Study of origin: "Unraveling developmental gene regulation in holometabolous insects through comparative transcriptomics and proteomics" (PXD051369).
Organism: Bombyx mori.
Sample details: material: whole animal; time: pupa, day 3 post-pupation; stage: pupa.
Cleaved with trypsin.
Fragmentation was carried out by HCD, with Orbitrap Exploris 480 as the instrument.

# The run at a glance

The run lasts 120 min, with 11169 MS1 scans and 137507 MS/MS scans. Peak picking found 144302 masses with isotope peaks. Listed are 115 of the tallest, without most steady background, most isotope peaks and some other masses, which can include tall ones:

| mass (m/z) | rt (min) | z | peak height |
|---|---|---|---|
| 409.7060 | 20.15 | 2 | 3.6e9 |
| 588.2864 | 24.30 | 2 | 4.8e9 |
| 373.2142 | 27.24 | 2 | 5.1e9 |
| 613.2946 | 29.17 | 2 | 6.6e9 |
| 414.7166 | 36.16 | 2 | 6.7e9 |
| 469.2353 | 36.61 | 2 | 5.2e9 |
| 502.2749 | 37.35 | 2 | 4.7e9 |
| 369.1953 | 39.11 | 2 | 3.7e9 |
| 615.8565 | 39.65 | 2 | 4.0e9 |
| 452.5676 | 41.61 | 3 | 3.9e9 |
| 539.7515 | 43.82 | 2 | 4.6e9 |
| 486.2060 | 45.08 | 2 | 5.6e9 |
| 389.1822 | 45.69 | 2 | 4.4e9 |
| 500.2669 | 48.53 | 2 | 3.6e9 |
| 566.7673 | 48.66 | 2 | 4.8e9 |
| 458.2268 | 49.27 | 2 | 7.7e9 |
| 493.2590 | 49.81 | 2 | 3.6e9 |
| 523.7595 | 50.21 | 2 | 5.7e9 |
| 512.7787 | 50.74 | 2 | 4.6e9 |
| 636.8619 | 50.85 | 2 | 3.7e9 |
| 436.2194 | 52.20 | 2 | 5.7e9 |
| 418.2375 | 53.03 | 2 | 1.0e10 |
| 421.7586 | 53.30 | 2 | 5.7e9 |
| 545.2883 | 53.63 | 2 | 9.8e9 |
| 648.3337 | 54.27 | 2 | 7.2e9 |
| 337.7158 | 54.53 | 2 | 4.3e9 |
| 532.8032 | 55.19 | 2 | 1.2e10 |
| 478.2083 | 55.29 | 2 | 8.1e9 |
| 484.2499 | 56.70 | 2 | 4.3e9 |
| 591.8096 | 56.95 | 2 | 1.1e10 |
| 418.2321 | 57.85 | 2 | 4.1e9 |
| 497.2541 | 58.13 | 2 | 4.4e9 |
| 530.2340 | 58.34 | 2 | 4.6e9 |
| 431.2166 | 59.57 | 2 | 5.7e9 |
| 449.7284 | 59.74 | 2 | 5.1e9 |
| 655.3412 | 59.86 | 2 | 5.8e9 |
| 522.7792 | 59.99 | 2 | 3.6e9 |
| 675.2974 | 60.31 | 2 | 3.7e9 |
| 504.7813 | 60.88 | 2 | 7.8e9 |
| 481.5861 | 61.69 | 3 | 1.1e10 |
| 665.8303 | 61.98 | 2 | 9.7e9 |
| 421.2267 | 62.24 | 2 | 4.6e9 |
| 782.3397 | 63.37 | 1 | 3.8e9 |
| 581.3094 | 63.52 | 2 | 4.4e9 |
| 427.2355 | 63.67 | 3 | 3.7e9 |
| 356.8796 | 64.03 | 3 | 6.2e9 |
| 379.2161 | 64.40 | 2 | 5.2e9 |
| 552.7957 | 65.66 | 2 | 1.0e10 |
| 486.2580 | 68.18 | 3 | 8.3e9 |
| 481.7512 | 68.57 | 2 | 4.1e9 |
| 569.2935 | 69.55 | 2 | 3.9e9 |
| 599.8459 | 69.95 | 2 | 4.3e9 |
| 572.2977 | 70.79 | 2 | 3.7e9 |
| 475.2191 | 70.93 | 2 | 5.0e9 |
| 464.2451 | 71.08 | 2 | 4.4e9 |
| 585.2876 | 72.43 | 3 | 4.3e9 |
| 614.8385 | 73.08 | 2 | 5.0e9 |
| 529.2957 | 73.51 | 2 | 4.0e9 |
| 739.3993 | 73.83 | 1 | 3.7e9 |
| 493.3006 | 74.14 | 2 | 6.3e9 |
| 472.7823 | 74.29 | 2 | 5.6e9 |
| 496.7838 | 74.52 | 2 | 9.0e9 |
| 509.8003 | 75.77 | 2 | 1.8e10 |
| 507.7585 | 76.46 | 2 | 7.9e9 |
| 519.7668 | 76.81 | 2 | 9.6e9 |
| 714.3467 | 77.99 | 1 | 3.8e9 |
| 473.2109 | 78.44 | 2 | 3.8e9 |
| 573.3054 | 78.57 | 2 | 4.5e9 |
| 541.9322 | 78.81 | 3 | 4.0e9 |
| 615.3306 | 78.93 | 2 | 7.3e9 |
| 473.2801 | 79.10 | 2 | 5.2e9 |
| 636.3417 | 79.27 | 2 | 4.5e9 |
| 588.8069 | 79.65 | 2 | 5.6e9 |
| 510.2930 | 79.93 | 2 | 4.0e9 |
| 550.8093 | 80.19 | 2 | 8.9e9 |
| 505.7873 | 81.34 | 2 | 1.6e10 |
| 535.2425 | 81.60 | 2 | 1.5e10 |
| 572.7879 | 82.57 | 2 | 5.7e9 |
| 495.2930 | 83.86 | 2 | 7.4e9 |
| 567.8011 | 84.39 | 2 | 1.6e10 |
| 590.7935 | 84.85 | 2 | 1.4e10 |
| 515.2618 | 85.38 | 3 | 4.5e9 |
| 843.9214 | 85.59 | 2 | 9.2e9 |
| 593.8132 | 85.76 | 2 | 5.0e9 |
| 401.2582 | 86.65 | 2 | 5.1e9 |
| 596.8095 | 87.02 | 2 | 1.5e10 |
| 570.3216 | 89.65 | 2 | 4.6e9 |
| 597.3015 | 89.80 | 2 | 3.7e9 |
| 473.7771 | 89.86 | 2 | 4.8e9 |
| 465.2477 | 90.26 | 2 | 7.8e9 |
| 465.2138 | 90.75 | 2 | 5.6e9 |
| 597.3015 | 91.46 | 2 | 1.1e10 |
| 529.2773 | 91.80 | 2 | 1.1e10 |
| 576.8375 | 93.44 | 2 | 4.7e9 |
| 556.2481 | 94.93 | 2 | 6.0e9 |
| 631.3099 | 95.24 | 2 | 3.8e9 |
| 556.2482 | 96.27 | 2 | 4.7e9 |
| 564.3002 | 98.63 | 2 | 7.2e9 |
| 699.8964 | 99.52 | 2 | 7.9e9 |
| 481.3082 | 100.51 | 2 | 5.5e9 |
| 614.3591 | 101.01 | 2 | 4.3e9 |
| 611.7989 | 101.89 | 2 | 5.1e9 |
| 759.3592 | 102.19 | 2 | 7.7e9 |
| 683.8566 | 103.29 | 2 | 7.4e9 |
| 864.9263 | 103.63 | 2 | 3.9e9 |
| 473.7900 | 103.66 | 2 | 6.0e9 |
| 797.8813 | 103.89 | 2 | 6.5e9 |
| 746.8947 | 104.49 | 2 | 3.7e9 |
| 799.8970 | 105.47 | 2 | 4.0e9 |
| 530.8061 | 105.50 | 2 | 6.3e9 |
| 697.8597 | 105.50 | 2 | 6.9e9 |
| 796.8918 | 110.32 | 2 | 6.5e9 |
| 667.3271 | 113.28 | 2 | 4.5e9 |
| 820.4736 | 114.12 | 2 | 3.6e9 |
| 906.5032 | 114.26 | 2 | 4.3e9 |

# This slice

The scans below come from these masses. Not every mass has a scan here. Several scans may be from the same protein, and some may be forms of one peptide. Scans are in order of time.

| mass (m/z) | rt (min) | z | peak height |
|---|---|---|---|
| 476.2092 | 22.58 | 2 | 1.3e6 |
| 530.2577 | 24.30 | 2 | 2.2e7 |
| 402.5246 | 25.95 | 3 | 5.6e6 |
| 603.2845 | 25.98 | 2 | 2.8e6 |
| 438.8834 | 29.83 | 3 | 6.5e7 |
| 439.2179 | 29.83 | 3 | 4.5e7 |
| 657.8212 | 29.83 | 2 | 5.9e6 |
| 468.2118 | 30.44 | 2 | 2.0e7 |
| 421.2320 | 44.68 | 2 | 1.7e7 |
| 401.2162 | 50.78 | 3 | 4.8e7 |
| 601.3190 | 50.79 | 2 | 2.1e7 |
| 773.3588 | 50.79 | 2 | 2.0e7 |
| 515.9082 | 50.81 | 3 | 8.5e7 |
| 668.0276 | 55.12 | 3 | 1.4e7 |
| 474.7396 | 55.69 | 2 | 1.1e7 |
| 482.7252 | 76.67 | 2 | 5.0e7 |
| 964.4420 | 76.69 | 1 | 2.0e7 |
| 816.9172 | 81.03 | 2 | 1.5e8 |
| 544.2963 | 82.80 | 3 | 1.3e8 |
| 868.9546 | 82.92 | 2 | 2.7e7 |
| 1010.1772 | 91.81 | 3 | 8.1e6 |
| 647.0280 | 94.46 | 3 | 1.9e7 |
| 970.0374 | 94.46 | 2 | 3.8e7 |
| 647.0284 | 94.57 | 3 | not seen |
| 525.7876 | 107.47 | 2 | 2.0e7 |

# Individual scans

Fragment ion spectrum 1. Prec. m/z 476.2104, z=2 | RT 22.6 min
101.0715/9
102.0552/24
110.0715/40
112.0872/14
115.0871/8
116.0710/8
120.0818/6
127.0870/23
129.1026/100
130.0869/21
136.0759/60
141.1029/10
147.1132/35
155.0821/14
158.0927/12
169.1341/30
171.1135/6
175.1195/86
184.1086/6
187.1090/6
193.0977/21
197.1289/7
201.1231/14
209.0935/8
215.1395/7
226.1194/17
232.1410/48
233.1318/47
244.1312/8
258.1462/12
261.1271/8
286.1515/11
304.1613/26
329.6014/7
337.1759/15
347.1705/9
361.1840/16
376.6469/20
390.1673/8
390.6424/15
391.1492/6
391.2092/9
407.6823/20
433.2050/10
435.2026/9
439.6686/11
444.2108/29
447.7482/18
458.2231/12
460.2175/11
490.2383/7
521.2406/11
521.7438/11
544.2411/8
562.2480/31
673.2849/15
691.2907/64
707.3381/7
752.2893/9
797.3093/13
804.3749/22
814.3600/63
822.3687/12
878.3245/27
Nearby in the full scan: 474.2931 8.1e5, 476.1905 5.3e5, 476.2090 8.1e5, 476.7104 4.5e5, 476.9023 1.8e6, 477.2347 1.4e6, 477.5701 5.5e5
Best hit: M[Oxidation]LEEEER 99%
Explained peaks:
102.0552: immonium E
112.0872: immonium R-NH3
158.0927: y1-NH3
175.1195: y1
197.1289: b2-CH4SO
233.1318: a2
261.1271: b2
286.1515: y2-H2O
304.1613: y2
390.1673: b3
433.2050: y3
444.2108: parent-CH4SO(2+)
544.2411: y4-H2O
562.2480: y4
673.2849: y5-H2O
691.2907: y5
804.3749: y6

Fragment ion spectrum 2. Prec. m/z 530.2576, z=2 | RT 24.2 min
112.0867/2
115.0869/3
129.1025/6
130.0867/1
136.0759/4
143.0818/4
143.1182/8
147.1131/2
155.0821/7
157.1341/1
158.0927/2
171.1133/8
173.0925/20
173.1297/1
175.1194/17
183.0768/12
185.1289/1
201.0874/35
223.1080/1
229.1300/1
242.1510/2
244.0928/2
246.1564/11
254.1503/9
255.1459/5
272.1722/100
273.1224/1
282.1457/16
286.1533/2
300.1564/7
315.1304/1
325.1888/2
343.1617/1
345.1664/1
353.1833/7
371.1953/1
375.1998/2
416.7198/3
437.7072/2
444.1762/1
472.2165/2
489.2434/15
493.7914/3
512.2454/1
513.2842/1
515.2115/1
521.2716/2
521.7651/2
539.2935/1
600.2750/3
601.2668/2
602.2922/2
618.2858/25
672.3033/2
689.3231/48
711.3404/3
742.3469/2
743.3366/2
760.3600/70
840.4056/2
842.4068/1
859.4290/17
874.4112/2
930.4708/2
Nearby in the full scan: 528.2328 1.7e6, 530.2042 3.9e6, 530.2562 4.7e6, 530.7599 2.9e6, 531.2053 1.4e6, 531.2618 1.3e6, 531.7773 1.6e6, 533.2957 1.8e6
Best hit: EAVAAENEAR 99%
Explained peaks:
112.0867: immonium R-NH3
115.0869: int. AA-CO
143.0818: int. AA
143.1182: int. AV-CO
158.0927: y1-NH3
171.1133: int. AV
173.0925: a2
175.1194: y1
183.0768: b2-H2O
201.0874: b2
229.1300: y2-NH3
242.1510: int. AVA
244.0928: int. EN
246.1564: y2
282.1457: b3-H2O
300.1564: b3
315.1304: int. AEN
345.1664: y6(2+)
353.1833: b4-H2O
371.1953: b4
375.1998: y3
444.1762: int. AENE
472.2165: y4-NH3
489.2434: y4
600.2750: y5-H2O
618.2858: y5
672.3033: y6-NH3
689.3231: y6
742.3469: y7-H2O
743.3366: y7-NH3
760.3600: y7
842.4068: y8-NH3
859.4290: y8
930.4708: y9

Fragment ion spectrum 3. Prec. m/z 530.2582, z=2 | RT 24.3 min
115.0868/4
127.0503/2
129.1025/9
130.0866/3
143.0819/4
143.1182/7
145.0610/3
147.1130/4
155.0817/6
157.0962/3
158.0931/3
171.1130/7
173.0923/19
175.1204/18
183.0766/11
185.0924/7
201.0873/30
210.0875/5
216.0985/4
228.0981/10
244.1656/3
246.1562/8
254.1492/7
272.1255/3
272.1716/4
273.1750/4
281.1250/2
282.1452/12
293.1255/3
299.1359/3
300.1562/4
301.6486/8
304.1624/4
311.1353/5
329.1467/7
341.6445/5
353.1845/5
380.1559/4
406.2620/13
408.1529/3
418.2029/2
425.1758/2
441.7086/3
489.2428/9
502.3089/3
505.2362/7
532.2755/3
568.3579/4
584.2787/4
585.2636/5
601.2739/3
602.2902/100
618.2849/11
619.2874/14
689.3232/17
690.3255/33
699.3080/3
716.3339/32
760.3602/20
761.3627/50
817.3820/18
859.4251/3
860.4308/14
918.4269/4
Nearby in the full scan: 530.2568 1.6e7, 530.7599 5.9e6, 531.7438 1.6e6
The same precursor as scan 2 and at about the same time. Recurring here: that scan's b3, y1, y2, y4, y5, y6, y7 and y8.
Best hit: EAVAAENEAR 99%
Explained peaks:
158.0931: y1-NH3
173.0923: a2
175.1204: y1
183.0766: b2-H2O
201.0873: b2
246.1562: y2
272.1255: int. AAE
282.1452: b3-H2O
300.1562: b3
353.1845: b4-H2O
489.2428: y4
618.2849: y5
689.3232: y6
760.3602: y7
859.4251: y8

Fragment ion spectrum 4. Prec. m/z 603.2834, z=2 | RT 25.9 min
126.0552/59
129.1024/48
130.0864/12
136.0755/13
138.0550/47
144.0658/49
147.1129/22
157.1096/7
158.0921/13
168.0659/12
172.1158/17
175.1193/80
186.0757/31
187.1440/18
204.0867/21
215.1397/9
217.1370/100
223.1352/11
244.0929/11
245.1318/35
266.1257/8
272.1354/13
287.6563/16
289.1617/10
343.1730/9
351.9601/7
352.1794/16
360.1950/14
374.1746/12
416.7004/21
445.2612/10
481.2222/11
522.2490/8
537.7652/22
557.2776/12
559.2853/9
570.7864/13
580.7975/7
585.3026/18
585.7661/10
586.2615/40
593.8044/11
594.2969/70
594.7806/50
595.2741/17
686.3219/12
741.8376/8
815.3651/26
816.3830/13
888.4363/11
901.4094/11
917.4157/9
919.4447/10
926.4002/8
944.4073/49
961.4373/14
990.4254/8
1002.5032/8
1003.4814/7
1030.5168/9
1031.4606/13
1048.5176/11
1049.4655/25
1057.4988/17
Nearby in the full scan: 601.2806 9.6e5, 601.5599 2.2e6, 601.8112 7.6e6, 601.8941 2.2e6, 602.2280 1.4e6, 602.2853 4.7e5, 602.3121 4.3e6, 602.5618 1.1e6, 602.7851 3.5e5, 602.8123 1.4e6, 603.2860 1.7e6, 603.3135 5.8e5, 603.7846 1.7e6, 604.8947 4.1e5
Best hit: MLEEEERNR 99%
Explained peaks:
157.1096: y1-H2O
158.0921: y1-NH3
175.1193: y1
217.1370: a2
245.1318: b2
272.1354: y2-NH3
287.6563: y4(2+)
289.1617: y2
343.1730: y5-H2O(2+)
352.1794: y5(2+)
374.1746: b3
416.7004: y6(2+)
445.2612: y3
481.2222: y7(2+)
537.7652: y8(2+)
557.2776: y4-NH3
594.7806: parent-NH3(2+)
686.3219: y5-NH3
815.3651: y6-NH3
917.4157: b7
944.4073: y7-NH3
961.4373: y7
1031.4606: b8
1057.4988: y8-NH3

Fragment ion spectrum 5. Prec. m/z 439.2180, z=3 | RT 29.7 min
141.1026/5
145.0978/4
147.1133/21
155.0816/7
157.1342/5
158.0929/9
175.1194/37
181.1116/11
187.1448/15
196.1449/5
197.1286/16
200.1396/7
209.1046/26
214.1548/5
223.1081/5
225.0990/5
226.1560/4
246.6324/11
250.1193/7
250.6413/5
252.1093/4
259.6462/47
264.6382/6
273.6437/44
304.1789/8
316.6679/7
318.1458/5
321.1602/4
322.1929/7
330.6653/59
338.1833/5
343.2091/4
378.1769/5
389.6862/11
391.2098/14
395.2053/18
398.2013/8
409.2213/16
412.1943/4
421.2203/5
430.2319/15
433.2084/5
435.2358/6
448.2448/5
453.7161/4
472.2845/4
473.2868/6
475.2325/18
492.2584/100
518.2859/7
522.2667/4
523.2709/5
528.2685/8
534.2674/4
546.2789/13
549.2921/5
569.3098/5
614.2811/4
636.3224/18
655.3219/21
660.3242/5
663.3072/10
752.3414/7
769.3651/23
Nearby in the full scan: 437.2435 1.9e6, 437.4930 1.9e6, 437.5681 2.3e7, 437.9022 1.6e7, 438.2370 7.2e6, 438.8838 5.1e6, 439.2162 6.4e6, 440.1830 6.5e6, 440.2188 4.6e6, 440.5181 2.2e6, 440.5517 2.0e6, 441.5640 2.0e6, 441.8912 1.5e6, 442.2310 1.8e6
Best hit: HALSHNYPGYR selected as M+1 99%
Explained peaks:
155.0816: int. PG
158.0929: y1-NH3
175.1194: y1
181.1116: a2
209.1046: b2
225.0990: int. SH
246.6324: y4(2+)
252.1093: int. HN
264.6382: b5-H2O(2+)
273.6437: b5(2+)
304.1789: b3-H2O
318.1458: int. YPG
321.1602: y2-NH3
330.6653: b6(2+)
338.1833: y2
378.1769: y3-NH3
391.2098: b4-H2O
395.2053: y3
409.2213: b4
412.1943: b7(2+)
433.2084: parent-NH3(3+)
453.7161: y7(2+)
475.2325: y4-NH3
492.2584: y4
518.2859: a5
528.2685: b5-H2O
546.2789: b5
655.3219: y5
660.3242: b6
752.3414: y6-NH3
769.3651: y6

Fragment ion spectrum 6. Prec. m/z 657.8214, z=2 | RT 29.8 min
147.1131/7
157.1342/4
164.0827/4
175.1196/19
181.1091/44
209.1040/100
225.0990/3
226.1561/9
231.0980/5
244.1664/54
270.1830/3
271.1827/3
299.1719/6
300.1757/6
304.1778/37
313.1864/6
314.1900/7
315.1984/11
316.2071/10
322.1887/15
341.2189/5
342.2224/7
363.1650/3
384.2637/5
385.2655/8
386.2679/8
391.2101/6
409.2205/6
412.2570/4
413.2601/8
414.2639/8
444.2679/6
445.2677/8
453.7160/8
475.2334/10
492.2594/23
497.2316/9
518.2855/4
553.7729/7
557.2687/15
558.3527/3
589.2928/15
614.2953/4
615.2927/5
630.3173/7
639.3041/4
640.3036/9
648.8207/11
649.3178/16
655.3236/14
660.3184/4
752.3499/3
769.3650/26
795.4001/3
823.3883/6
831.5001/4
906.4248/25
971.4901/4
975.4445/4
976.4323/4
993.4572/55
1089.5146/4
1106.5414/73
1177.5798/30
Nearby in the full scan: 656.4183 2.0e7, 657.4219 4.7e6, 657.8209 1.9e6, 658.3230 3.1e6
Best hit: HALSHNYPGYR 99%
Explained peaks:
175.1196: y1
181.1091: a2
209.1040: b2
225.0990: int. SH
304.1778: b3-H2O
322.1887: b3
391.2101: b4-H2O
409.2205: b4
453.7160: y7(2+)
475.2334: y4-NH3
492.2594: y4
497.2316: y8(2+)
553.7729: y9(2+)
589.2928: y10(2+)
648.8207: parent-H2O(2+)
649.3178: parent-H2O(2+) M+1
655.3236: y5
660.3184: b6
769.3650: y6
823.3883: b7
906.4248: y7
975.4445: y8-H2O
976.4323: y8-NH3
993.4572: y8
1089.5146: y9-NH3
1106.5414: y9
1177.5798: y10

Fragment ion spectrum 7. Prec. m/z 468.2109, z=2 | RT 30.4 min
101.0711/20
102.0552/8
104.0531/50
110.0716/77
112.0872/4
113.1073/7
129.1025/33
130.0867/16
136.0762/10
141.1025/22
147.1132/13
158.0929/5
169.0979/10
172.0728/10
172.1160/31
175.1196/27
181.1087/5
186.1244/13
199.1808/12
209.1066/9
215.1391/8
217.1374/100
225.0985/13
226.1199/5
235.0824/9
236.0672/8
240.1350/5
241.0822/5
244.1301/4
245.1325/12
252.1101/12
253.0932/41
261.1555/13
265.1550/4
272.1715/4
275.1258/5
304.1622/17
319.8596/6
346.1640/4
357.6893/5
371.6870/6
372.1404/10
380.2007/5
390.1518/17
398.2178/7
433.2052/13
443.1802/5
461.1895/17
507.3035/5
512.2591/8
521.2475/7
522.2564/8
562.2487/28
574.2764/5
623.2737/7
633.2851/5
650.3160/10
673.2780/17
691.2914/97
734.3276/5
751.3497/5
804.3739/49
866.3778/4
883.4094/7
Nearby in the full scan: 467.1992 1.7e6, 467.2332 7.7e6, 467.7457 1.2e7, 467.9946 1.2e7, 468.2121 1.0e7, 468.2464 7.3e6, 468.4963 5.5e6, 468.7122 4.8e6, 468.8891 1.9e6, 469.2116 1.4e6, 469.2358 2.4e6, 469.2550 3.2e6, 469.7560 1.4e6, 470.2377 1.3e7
Against scan 1, this peptide measures about 16.00 Da lighter. Shared peaks include that scan's y1, y2, y3, y4, y5 and y6. Moved by the same mass: scan 1's b2 to 245.1325.
Best hit: MLEEEER 99%
Explained peaks:
102.0552: immonium E
104.0531: immonium M
112.0872: immonium R-NH3
158.0929: y1-NH3
175.1196: y1
217.1374: a2
245.1325: b2
304.1622: y2
433.2052: y3
562.2487: y4
673.2780: y5-H2O
691.2914: y5
804.3739: y6

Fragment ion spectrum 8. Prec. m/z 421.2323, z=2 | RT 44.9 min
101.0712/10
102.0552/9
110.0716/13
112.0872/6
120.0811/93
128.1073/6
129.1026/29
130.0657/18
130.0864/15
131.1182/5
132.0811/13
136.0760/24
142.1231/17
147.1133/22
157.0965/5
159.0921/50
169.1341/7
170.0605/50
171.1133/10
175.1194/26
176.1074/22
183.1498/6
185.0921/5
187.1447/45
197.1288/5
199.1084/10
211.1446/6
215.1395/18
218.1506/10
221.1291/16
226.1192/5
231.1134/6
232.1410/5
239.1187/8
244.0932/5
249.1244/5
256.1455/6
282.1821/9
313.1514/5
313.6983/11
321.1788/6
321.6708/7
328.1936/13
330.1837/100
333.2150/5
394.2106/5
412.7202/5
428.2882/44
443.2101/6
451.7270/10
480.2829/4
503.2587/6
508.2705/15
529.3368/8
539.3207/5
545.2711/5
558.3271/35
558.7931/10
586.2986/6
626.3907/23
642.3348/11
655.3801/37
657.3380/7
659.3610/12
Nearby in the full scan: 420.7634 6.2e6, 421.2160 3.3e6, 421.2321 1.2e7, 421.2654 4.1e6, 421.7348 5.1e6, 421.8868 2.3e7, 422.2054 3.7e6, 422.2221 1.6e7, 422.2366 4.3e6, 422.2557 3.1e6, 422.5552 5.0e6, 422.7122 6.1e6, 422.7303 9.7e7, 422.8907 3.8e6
Best hit: WPPQSVK 65%
Explained peaks:
101.0712: immonium Q
129.1026: y1-H2O
130.0864: y1-NH3
147.1133: y1
159.0921: immonium W
256.1455: a2
328.1936: y6(2+)
333.2150: y3
412.7202: parent-NH3(2+)
558.3271: y5
655.3801: y6

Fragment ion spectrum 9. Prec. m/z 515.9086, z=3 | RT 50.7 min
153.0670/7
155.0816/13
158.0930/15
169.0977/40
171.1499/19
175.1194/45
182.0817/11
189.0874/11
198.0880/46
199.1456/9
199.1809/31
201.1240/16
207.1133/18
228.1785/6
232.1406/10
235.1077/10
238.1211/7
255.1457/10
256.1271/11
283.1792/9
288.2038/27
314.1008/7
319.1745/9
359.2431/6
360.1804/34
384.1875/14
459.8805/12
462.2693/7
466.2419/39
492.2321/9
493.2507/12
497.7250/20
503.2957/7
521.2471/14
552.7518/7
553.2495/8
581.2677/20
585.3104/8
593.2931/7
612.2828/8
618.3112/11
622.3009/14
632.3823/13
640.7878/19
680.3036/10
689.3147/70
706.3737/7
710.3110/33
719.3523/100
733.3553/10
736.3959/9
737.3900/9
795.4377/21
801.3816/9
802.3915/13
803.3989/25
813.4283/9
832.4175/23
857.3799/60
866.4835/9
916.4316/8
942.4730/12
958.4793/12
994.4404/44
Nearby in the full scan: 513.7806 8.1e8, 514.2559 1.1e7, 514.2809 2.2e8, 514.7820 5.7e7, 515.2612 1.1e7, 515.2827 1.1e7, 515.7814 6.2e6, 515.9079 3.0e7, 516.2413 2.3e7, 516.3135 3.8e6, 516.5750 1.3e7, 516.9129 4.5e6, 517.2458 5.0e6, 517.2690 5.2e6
Best hit: APPGTQHFEDFSGR 99%
Explained peaks:
158.0930: y1-NH3
169.0977: b2
175.1194: y1
232.1406: y2
319.1745: y3
384.1875: int. PGTQ
459.8805: y12(3+)
466.2419: y4
492.2321: y13(3+)
497.7250: y8(2+)
521.2471: int. PGTQH
552.7518: y9-H2O(2+)
553.2495: y9-H2O(2+) M+1
581.2677: y5
612.2828: y10(2+)
640.7878: y11(2+)
680.3036: y12-H2O(2+)
689.3147: y12(2+)
710.3110: y6
857.3799: y7
994.4404: y8

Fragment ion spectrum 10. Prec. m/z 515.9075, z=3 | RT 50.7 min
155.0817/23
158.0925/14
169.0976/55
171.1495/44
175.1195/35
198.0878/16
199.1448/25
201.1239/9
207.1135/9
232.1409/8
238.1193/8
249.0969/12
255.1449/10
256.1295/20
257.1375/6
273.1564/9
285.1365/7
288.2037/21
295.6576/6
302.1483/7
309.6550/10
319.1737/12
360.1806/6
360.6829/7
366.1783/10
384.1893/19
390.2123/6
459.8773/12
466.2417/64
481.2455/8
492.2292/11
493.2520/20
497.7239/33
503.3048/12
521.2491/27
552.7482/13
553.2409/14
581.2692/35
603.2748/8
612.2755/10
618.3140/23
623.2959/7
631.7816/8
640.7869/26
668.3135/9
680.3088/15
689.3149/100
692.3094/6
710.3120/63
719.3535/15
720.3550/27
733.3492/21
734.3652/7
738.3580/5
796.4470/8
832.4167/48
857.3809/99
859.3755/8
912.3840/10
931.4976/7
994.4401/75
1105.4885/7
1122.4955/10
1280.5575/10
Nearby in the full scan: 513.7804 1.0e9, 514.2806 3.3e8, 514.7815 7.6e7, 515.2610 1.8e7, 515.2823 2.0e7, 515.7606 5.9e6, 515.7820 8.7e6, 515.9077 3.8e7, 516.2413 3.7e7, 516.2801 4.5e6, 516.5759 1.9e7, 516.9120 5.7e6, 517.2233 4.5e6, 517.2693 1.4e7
Same precursor as scan 9 and at about the same time. Shared peaks include that scan's y7, y8, y8(2+), y10(2+), y11(2+), y12(2+), y12(3+) and y13(3+).
Best hit: APPGTQHFEDFSGR 99%
Explained peaks:
155.0817: int. PG
158.0925: y1-NH3
169.0976: b2
175.1195: y1
232.1409: y2
238.1193: int. PGT-H2O
256.1295: int. PGT
285.1365: int. HF
302.1483: y3-NH3
319.1737: y3
384.1893: int. PGTQ
459.8773: y12(3+)
466.2417: y4
481.2455: int. PPGTQ
492.2292: y13(3+)
497.7239: y8(2+)
521.2491: int. PGTQH
552.7482: y9-H2O(2+)
553.2409: y9-NH3(2+)
581.2692: y5
603.2748: y10-H2O(2+)
612.2755: y10(2+)
631.7816: y11-H2O(2+)
640.7869: y11(2+)
668.3135: int. PGTQHF
680.3088: y12-H2O(2+)
689.3149: y12(2+)
710.3120: y6
857.3809: y7
994.4401: y8
1122.4955: y9
1280.5575: y11

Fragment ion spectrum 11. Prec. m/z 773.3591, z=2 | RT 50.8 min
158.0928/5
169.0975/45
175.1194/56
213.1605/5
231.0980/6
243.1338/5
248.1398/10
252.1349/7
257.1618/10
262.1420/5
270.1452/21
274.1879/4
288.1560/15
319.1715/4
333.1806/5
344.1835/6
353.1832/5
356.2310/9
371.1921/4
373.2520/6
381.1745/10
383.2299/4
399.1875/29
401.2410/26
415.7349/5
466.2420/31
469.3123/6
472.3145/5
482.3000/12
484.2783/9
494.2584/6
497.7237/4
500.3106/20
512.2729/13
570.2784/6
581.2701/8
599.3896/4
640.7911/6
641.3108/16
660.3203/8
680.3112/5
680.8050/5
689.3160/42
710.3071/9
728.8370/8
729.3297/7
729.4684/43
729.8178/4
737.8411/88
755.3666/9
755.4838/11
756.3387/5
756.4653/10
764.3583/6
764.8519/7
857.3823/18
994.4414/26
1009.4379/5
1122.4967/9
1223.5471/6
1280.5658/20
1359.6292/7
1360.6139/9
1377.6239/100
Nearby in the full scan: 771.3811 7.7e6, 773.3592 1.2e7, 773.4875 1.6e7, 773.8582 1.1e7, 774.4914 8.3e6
Same neutral mass as scan 9, at another charge and at about the same time. Recurring here: scan 9's y4, y5, y6, y7, y8, y8(2+), y11(2+) and y12(2+).
Best hit: APPGTQHFEDFSGR 99%
Explained peaks:
158.0928: y1-NH3
169.0975: b2
175.1194: y1
248.1398: b3-H2O
252.1349: int. PPG
319.1715: y3
353.1832: int. PPGT
466.2420: y4
497.7237: y8(2+)
581.2701: y5
640.7911: y11(2+)
680.3112: y12-H2O(2+)
680.8050: y12-NH3(2+)
689.3160: y12(2+)
710.3071: y6
728.8370: y13-H2O(2+)
729.3297: y13-NH3(2+)
737.8411: y13(2+)
764.3583: parent-H2O(2+)
764.8519: parent-NH3(2+)
857.3823: y7
994.4414: y8
1122.4967: y9
1223.5471: y10
1280.5658: y11
1377.6239: y12

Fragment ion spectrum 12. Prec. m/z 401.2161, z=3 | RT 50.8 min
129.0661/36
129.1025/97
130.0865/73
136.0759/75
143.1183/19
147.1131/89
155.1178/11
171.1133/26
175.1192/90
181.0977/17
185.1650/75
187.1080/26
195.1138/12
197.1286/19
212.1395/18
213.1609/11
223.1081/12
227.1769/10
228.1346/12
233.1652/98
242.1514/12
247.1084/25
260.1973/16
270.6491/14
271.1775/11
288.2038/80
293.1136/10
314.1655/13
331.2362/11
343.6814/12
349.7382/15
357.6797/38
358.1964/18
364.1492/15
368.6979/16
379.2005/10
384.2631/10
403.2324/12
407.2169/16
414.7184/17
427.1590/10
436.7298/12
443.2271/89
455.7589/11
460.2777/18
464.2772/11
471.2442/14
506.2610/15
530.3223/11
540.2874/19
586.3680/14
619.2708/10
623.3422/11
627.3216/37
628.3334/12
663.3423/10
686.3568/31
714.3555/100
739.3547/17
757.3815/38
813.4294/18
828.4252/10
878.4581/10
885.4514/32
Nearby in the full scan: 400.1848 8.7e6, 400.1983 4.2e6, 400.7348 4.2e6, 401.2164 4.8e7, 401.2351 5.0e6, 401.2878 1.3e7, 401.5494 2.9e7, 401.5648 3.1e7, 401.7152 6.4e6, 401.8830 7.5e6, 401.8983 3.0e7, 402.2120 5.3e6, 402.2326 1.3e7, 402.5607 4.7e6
Best hit: FIGAVSSHDLR 75%
Explained peaks:
175.1192: y1
228.1346: int. GAV
233.1652: a2
242.1514: int. IGA
270.6491: y4(2+)
271.1775: y2-NH3
288.2038: y2
314.1655: y5(2+)
357.6797: y6(2+)
403.2324: y3
407.2169: y7(2+)
427.1590: int. SSHD
471.2442: y9(2+)
540.2874: y4
627.3216: y5
714.3555: y6
813.4294: y7

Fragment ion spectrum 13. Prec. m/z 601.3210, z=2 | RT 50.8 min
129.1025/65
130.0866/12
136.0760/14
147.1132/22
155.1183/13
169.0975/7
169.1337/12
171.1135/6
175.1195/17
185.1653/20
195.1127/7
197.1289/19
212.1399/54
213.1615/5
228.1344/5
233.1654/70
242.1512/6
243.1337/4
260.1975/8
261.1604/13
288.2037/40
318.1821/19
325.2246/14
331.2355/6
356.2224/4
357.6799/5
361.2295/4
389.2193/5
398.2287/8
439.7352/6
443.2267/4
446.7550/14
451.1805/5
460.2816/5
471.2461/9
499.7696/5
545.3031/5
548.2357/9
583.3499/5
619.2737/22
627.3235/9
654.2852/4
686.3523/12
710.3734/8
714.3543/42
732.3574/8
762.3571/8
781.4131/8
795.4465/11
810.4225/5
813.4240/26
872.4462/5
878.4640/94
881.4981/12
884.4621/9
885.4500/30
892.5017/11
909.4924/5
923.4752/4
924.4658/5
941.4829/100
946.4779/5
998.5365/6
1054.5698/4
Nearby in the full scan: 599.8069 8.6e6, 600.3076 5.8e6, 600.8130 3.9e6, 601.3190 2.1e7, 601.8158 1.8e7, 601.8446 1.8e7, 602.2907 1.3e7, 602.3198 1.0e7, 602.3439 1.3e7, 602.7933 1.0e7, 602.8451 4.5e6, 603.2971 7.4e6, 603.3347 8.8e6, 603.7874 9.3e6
Best hit: FIGAVSSHDLR 75%
Explained peaks:
175.1195: y1
228.1344: int. GAV
233.1654: a2
242.1512: int. IGA
261.1604: b2
288.2037: y2
318.1821: b3
357.6799: y6(2+)
389.2193: b4
471.2461: y9(2+)
627.3235: y5
714.3543: y6
813.4240: y7
884.4621: y8
923.4752: y9-H2O
941.4829: y9
1054.5698: y10

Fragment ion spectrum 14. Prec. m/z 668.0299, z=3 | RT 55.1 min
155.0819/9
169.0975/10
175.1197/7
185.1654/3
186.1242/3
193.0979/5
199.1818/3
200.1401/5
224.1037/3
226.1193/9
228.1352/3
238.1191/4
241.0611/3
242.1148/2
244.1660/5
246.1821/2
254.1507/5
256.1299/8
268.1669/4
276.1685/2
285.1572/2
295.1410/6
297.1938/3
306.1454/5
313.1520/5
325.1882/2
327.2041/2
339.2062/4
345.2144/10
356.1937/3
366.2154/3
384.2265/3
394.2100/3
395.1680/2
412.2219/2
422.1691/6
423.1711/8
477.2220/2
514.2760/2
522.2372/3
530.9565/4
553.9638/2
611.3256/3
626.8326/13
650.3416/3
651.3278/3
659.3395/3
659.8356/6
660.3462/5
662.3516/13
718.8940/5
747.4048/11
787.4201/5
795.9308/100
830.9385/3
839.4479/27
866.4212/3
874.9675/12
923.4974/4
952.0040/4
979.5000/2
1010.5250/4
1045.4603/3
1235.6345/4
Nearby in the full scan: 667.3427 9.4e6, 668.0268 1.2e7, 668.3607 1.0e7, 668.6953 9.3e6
Best hit: VGPASPGIAPQPFRPQP[Oxidation]NR 30%; VGPASPGIAPQP[Oxidation]FRPQPNR 20%; VGPASPGIAPQPFRP[Oxidation]QPNR 15%
Same sequence; the site is what is uncertain.
Explained peaks (best match):
155.0819: int. GP
169.0975: int. PA
175.1197: y1
193.0979: y3-NH3(2+)
226.1193: int. PQ
238.1191: int. PAS-H2O
242.1148: int. QP[Oxidation]
254.1507: b3
256.1299: int. PAS
268.1669: int. PGI
297.1938: a4
313.1520: int. GPAS
325.1882: b4
339.2062: int. PGIA
384.2265: a5
394.2100: b5-H2O
412.2219: b5
514.2760: y8(2+)
626.8326: y10(2+)
662.3516: y11(2+)
718.8940: y12(2+)
747.4048: y13(2+)
787.4201: y14-NH3(2+)
795.9308: y14(2+)
830.9385: y15-NH3(2+)
839.4479: y15(2+)
874.9675: y16(2+)
923.4974: y17(2+)
952.0040: y18(2+)
1010.5250: y8-NH3
1235.6345: y10-NH3

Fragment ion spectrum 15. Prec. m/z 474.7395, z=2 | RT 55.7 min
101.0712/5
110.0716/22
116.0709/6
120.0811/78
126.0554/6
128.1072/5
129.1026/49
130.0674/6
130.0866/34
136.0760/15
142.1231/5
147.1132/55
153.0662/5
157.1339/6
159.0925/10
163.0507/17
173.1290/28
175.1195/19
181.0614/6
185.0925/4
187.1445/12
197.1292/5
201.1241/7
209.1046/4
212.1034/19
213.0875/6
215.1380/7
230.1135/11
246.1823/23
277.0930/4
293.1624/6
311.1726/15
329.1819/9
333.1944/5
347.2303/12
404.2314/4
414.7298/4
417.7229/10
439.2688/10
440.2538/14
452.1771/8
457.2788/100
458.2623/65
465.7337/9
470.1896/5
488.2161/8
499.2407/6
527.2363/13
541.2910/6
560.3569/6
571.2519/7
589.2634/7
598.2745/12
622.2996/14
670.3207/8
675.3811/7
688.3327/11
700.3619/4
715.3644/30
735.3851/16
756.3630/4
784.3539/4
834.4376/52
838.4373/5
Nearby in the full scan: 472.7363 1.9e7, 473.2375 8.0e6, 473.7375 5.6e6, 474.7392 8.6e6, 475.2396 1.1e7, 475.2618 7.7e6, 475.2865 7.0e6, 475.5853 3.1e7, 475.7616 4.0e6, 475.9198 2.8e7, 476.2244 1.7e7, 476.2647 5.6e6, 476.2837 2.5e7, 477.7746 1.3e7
Best hit: TGGEFPVNK 35%
Explained peaks:
120.0811: immonium F
129.1026: y1-H2O
130.0866: y1-NH3
147.1132: y1
311.1726: int. PVN
439.2688: y4-H2O
440.2538: y4-NH3
457.2788: y4
465.7337: parent-H2O(2+)
571.2519: b6-H2O
589.2634: b6
670.3207: b7-H2O
688.3327: b7
715.3644: y6-H2O
784.3539: b8-H2O

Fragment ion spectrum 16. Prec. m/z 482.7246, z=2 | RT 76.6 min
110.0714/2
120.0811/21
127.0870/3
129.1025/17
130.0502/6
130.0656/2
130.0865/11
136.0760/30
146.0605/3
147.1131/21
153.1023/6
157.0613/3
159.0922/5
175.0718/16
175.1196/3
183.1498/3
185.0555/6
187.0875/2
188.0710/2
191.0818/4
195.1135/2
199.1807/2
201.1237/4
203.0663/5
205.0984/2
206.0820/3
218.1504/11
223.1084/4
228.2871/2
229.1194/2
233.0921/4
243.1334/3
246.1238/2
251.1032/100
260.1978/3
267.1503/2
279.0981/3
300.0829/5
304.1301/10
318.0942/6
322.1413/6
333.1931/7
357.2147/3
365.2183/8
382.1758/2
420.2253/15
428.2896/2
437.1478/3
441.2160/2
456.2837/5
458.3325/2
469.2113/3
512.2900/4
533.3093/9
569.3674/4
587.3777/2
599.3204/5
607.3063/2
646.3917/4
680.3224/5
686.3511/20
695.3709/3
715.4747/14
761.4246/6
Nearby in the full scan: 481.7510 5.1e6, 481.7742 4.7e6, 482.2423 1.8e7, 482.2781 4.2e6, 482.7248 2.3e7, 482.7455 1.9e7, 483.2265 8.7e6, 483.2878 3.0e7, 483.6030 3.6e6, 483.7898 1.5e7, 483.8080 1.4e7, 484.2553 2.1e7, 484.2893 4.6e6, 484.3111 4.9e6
Best hit: DYSSFFAK 99%
Explained peaks:
120.0811: immonium F
129.1025: y1-H2O
130.0865: y1-NH3
136.0760: immonium Y
147.1131: y1
157.0613: int. SS-H2O
175.0718: int. SS
201.1237: y2-NH3
218.1504: y2
251.1032: a2
279.0981: b2
304.1301: int. SSF-H2O
322.1413: int. SSF
365.2183: y3
382.1758: int. SFF
469.2113: int. SSFF
512.2900: y4
599.3204: y5
686.3511: y6
Further peaks fit a co-eluting peptide: NSDLISWK, 2+, precursor 481.75. Ions: y2 333.1931, y3 420.2253, y4 533.3093, y5 646.3917, y6 761.4246

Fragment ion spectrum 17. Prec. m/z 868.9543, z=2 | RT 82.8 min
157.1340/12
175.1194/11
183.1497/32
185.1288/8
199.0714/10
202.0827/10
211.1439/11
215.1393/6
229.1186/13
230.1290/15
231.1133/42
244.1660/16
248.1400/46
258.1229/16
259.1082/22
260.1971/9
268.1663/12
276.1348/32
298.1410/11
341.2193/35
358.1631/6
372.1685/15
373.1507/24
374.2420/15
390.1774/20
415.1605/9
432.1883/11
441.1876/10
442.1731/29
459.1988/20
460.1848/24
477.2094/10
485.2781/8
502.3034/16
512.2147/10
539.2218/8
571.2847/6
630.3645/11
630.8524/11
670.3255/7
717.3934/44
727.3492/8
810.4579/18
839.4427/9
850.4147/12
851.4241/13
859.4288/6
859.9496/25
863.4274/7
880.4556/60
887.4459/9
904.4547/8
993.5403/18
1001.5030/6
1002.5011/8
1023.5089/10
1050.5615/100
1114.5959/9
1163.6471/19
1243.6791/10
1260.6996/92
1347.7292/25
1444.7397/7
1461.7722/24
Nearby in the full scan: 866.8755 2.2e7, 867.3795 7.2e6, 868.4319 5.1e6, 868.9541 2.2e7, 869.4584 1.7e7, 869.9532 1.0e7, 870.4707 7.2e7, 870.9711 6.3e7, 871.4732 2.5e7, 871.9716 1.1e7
Best hit: QFNSPIGLYSQQNIK 99%
Explained peaks:
183.1497: int. PI-CO
202.0827: int. NS
211.1439: int. PI
248.1400: a2
258.1229: b2-H2O
259.1082: b2-NH3
260.1971: y2
268.1663: int. PIG
276.1348: b2
372.1685: b3-H2O
373.1507: b3-NH3
374.2420: y3
390.1774: b3
459.1988: b4-H2O
460.1848: b4-NH3
477.2094: b4
485.2781: y4-NH3
502.3034: y4
630.3645: y5
630.8524: y11(2+)
670.3255: b6-NH3
717.3934: y6
727.3492: b7-NH3
839.4427: b8-H2O
859.9496: parent-H2O(2+)
863.4274: y7-NH3
880.4556: y7
993.5403: y8
1002.5011: b9-H2O
1050.5615: y9
1163.6471: y10
1243.6791: y11-NH3
1260.6996: y11
1347.7292: y12
1444.7397: y13-NH3
1461.7722: y13

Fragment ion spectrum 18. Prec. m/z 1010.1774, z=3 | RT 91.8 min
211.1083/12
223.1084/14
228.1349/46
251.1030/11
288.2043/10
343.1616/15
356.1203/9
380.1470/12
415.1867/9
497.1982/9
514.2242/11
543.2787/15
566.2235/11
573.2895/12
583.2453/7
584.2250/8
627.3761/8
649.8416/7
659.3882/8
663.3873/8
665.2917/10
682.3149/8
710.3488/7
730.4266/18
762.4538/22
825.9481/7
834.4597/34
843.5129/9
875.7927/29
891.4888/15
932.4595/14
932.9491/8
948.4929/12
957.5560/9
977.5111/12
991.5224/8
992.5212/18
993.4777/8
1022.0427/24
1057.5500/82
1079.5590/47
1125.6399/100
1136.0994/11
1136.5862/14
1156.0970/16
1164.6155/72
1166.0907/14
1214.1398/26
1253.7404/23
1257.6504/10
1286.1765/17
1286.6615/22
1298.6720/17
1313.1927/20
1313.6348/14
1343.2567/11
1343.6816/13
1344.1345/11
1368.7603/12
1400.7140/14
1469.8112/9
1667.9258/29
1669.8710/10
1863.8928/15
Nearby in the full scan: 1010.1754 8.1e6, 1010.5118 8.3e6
Best hit: NLDNGSVGIDFNNPTTDKPANLANSAVLR selected as M+1 99%
Explained peaks:
211.1083: b2-NH3
228.1349: b2
288.2043: y2
343.1616: b3
415.1867: int. PTTD
497.1982: b5-NH3
514.2242: b5
543.2787: int. PTTDK
583.2453: b6-H2O
584.2250: b6-NH3
627.3761: y12(2+)
659.3882: y6
682.3149: b7-H2O
730.4266: y7
825.9481: y16-NH3(2+)
834.4597: y16(2+)
843.5129: y8
891.4888: y17(2+)
948.4929: y18(2+)
957.5560: y9
1022.0427: y19(2+)
1079.5590: y20(2+)
1125.6399: y11
1136.0994: y21(2+)
1156.0970: y22-NH3(2+)
1164.6155: y22(2+)
1214.1398: y23(2+)
1253.7404: y12
1257.6504: y24(2+)
1286.1765: y25(2+)
1368.7603: y13
1400.7140: y27(2+)
1469.8112: y14
1667.9258: y16

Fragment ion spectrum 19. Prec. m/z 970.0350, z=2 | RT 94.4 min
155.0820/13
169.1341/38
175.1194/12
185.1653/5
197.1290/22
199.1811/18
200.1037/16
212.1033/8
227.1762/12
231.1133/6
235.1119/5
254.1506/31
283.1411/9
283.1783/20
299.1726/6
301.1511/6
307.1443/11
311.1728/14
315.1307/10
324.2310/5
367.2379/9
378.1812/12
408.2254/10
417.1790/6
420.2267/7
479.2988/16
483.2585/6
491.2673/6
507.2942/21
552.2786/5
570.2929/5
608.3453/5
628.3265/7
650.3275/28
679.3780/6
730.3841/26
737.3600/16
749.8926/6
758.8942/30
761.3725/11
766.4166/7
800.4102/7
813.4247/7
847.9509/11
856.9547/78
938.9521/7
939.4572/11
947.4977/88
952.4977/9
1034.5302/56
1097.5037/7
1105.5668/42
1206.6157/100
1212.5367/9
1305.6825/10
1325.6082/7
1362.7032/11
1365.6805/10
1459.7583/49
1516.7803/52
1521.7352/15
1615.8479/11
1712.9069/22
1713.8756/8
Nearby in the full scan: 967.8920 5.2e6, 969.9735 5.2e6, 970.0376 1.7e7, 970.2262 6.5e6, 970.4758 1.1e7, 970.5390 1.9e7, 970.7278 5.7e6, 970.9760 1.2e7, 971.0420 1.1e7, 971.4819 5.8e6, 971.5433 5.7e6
Best hit: LIPVGPGVTASPLSPSQYR 99%
Explained peaks:
155.0820: int. GP
169.1341: int. PV-CO
175.1194: y1
197.1290: int. PV
199.1811: a2
212.1033: int. GPG
227.1762: b2
254.1506: int. PVG
311.1728: int. VGPG
324.2310: b3
367.2379: int. IPVG
408.2254: int. PVGPG
507.2942: int. PVGPGV
650.3275: y5
730.3841: y14(2+)
737.3600: y6
749.8926: y15-H2O(2+)
758.8942: y15(2+)
847.9509: y17-H2O(2+)
856.9547: y17(2+)
947.4977: y8
1034.5302: y9
1105.5668: y10
1206.6157: y11
1305.6825: y12
1362.7032: y13
1459.7583: y14
1516.7803: y15
1615.8479: y16
1712.9069: y17

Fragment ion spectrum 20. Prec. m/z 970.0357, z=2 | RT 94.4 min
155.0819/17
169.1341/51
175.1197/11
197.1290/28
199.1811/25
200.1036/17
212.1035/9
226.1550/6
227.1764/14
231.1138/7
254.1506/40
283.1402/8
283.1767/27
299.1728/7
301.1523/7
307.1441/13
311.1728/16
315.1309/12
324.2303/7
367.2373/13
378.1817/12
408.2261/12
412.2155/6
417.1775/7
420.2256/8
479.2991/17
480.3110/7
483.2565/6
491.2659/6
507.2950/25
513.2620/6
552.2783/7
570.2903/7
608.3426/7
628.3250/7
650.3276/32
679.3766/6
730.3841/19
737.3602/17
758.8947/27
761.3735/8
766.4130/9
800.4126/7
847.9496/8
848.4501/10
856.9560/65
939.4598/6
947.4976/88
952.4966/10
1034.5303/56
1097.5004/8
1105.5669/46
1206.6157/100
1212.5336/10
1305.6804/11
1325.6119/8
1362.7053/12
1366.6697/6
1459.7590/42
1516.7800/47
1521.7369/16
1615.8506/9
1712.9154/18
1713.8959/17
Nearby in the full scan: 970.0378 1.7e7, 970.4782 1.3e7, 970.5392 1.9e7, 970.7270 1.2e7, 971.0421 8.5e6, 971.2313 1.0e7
The same precursor as scan 19 and at about the same time. The peaks in common include scan 19's y13, y14, y14(2+), y15, y15(2+), y16, y17 and y17(2+).
Best hit: LIPVGPGVTASPLSPSQYR 99%
Explained peaks:
155.0819: int. GP
169.1341: int. PV-CO
175.1197: y1
197.1290: int. PV
199.1811: a2
212.1035: int. GPG
227.1764: b2
254.1506: int. PVG
311.1728: int. VGPG
324.2303: b3
367.2373: int. IPVG
408.2261: int. PVGPG
507.2950: int. PVGPGV
650.3276: y5
730.3841: y14(2+)
737.3602: y6
758.8947: y15(2+)
847.9496: y17-H2O(2+)
848.4501: y17-H2O(2+) M+1
856.9560: y17(2+)
947.4976: y8
1034.5303: y9
1105.5669: y10
1206.6157: y11
1305.6804: y12
1362.7053: y13
1459.7590: y14
1516.7800: y15
1615.8506: y16
1712.9154: y17

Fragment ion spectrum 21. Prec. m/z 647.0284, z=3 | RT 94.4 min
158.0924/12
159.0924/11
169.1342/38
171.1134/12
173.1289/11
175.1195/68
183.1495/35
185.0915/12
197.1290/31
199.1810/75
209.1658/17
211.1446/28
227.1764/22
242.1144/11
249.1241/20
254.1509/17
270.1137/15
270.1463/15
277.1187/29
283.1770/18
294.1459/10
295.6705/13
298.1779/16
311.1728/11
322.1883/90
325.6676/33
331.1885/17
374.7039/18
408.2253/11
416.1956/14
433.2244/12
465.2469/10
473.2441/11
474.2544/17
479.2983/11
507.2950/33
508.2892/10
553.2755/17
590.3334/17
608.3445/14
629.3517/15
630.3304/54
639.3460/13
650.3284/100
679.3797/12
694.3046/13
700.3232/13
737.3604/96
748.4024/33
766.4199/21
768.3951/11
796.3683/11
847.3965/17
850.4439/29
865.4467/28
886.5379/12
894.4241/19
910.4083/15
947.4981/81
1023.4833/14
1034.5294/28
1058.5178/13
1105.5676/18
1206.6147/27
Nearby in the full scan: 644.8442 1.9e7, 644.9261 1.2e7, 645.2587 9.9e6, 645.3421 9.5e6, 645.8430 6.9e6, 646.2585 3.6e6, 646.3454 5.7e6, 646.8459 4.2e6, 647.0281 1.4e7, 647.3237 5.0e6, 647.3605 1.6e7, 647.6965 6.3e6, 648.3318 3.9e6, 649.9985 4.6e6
The same neutral mass as scan 20, in a different charge state and at about the same time. The peaks in common include scan 20's b2, y1, y5, y6, y8, y9, y10 and y11.
Best hit: LIPVGPGVTASPLSPSQYR 99%
Explained peaks:
158.0924: y1-NH3
169.1342: int. PV-CO
175.1195: y1
183.1495: int. IP-CO
185.0915: int. SP
197.1290: int. PV
199.1810: a2
209.1658: b2-H2O
211.1446: int. IP
227.1764: b2
254.1509: int. PVG
298.1779: int. SPL
311.1728: int. VGPG
325.6676: y5(2+)
408.2253: int. PVGPG
465.2469: y8-H2O(2+)
474.2544: y8(2+)
507.2950: int. PVGPGV
553.2755: y4
650.3284: y5
737.3604: y6
850.4439: y7
947.4981: y8
1034.5294: y9
1105.5676: y10
1206.6147: y11

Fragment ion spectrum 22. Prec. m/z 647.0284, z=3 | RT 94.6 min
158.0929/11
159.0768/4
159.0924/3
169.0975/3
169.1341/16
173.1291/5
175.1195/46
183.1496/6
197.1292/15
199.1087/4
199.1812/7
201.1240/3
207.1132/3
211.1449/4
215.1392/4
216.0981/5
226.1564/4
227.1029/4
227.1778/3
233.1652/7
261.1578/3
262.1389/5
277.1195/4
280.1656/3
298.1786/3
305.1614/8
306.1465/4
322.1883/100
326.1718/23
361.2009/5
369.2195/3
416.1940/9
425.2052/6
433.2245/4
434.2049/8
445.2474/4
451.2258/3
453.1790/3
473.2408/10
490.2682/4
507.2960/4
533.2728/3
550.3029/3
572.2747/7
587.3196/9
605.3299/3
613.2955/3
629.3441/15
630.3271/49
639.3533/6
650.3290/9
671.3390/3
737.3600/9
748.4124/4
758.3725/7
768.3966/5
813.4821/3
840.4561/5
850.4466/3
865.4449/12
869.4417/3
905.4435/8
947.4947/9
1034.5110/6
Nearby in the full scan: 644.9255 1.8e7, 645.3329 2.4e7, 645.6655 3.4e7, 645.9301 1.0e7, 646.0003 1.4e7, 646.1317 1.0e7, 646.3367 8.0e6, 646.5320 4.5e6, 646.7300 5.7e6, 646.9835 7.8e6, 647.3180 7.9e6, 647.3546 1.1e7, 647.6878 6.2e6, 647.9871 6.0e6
The same precursor as scan 21 and at about the same time. Shared peaks include that scan's b2, y1, y5, y6, y7 and y8.
Best hit: LIPVGPGVTASPLSPSQYR 90%
Explained peaks:
158.0929: y1-NH3
175.1195: y1
199.1812: a2
227.1778: b2
650.3290: y5
737.3600: y6
850.4466: y7
947.4947: y8

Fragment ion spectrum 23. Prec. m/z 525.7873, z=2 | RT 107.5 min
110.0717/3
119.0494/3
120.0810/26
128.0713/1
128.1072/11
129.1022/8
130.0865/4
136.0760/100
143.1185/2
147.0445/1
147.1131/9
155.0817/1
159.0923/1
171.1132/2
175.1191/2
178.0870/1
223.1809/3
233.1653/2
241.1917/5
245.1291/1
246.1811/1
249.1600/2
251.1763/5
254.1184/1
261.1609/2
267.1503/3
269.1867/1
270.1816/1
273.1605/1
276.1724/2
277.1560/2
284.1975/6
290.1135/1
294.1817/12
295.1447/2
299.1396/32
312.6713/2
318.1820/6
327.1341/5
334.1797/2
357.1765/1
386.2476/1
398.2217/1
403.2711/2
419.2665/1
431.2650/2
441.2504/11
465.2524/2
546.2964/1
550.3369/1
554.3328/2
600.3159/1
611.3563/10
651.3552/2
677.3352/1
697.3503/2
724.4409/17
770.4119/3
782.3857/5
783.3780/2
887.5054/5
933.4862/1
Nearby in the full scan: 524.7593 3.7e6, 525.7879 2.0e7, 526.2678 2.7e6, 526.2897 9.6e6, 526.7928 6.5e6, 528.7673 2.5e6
Best hit: YYLGIFFK 99%
Explained peaks:
120.0810: immonium F
129.1022: y1-H2O
130.0865: y1-NH3
136.0760: immonium Y
143.1185: int. LG-CO
147.1131: y1
171.1132: int. LG
233.1653: int. IF-CO
261.1609: int. IF
267.1503: int. FF-CO
276.1724: y2-H2O
277.1560: y2-NH3
284.1975: int. LGI
294.1817: y2
295.1447: int. FF
299.1396: a2
318.1820: int. GIF
327.1341: b2
334.1797: int. YLG
431.2650: int. LGIF
441.2504: y3
465.2524: int. GIFF
554.3328: y4
611.3563: y5
724.4409: y6
887.5054: y7

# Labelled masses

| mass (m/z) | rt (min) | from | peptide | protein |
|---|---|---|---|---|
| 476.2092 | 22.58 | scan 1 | M[Oxidation]LEEEER | Zasp-like motif domain-containing protein (A0A8R2DJV7) |
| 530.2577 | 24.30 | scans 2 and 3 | EAVAAENEAR | Zasp-like motif domain-containing protein (A0A8R2DJV7) |
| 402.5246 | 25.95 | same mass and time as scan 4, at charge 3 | MLEEEERNR | Zasp-like motif domain-containing protein (A0A8R2DJV7) |
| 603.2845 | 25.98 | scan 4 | MLEEEERNR | Zasp-like motif domain-containing protein (A0A8R2DJV7) |
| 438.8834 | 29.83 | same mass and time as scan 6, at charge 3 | HALSHNYPGYR | Zasp-like motif domain-containing protein (A0A8R2DJV7) |
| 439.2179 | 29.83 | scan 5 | HALSHNYPGYR selected as M+1 | Zasp-like motif domain-containing protein (A0A8R2DJV7) |
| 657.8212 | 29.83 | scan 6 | HALSHNYPGYR | Zasp-like motif domain-containing protein (A0A8R2DJV7) |
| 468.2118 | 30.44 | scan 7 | MLEEEER | Zasp-like motif domain-containing protein (A0A8R2DJV7) |
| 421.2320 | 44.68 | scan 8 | WPPQSVK (uncertain) | Zasp-like motif domain-containing protein (A0A8R2DJV7), if the peptide is right |
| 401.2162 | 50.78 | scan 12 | FIGAVSSHDLR (uncertain) | - |
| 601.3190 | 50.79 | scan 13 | FIGAVSSHDLR (uncertain) | - |
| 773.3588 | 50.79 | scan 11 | APPGTQHFEDFSGR | Zasp-like motif domain-containing protein (A0A8R2DJV7) |
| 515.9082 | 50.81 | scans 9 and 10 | APPGTQHFEDFSGR | Zasp-like motif domain-containing protein (A0A8R2DJV7) |
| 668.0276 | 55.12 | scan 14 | VGPASPGIAPQPFRPQP[Oxidation]NR (only a guess) | Zasp-like motif domain-containing protein (A0A8R2DJV7), if the peptide is right |
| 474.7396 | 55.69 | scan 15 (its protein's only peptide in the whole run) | TGGEFPVNK (only a guess) | SET domain-containing protein (A0A8R2C747), if the peptide is right (rests on one peptide) |
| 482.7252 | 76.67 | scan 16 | DYSSFFAK | Zasp-like motif domain-containing protein (A0A8R2DJV7) |
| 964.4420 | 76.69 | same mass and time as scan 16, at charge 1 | DYSSFFAK | Zasp-like motif domain-containing protein (A0A8R2DJV7) |
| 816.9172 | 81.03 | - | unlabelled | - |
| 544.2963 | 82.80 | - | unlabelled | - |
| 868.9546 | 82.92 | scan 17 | QFNSPIGLYSQQNIK | Zasp-like motif domain-containing protein (A0A8R2DJV7) |
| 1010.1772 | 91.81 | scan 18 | NLDNGSVGIDFNNPTTDKPANLANSAVLR selected as M+1 | Zasp-like motif domain-containing protein (A0A8R2DJV7) |
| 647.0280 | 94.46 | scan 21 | LIPVGPGVTASPLSPSQYR | Zasp-like motif domain-containing protein (A0A8R2DJV7) |
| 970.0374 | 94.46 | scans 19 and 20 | LIPVGPGVTASPLSPSQYR | Zasp-like motif domain-containing protein (A0A8R2DJV7) |
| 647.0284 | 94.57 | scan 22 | LIPVGPGVTASPLSPSQYR | Zasp-like motif domain-containing protein (A0A8R2DJV7) |
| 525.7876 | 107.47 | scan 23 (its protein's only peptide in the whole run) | YYLGIFFK | C-type lectin domain-containing protein (A0A8R2LYW6) (rests on one peptide) |

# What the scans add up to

- Scans 1, 2, 3, 4, 5, 6, 7, 9, 10, 11, 16, 17, 18, 19, 20, 21 and 22: 9 peptides of Zasp-like motif domain-containing protein (A0A8R2DJV7). These scans cover residues 11-25, 34-71, 225-243, 360-369 and 386-418 of its 421 residues. Scans 8 and 14 may belong here too.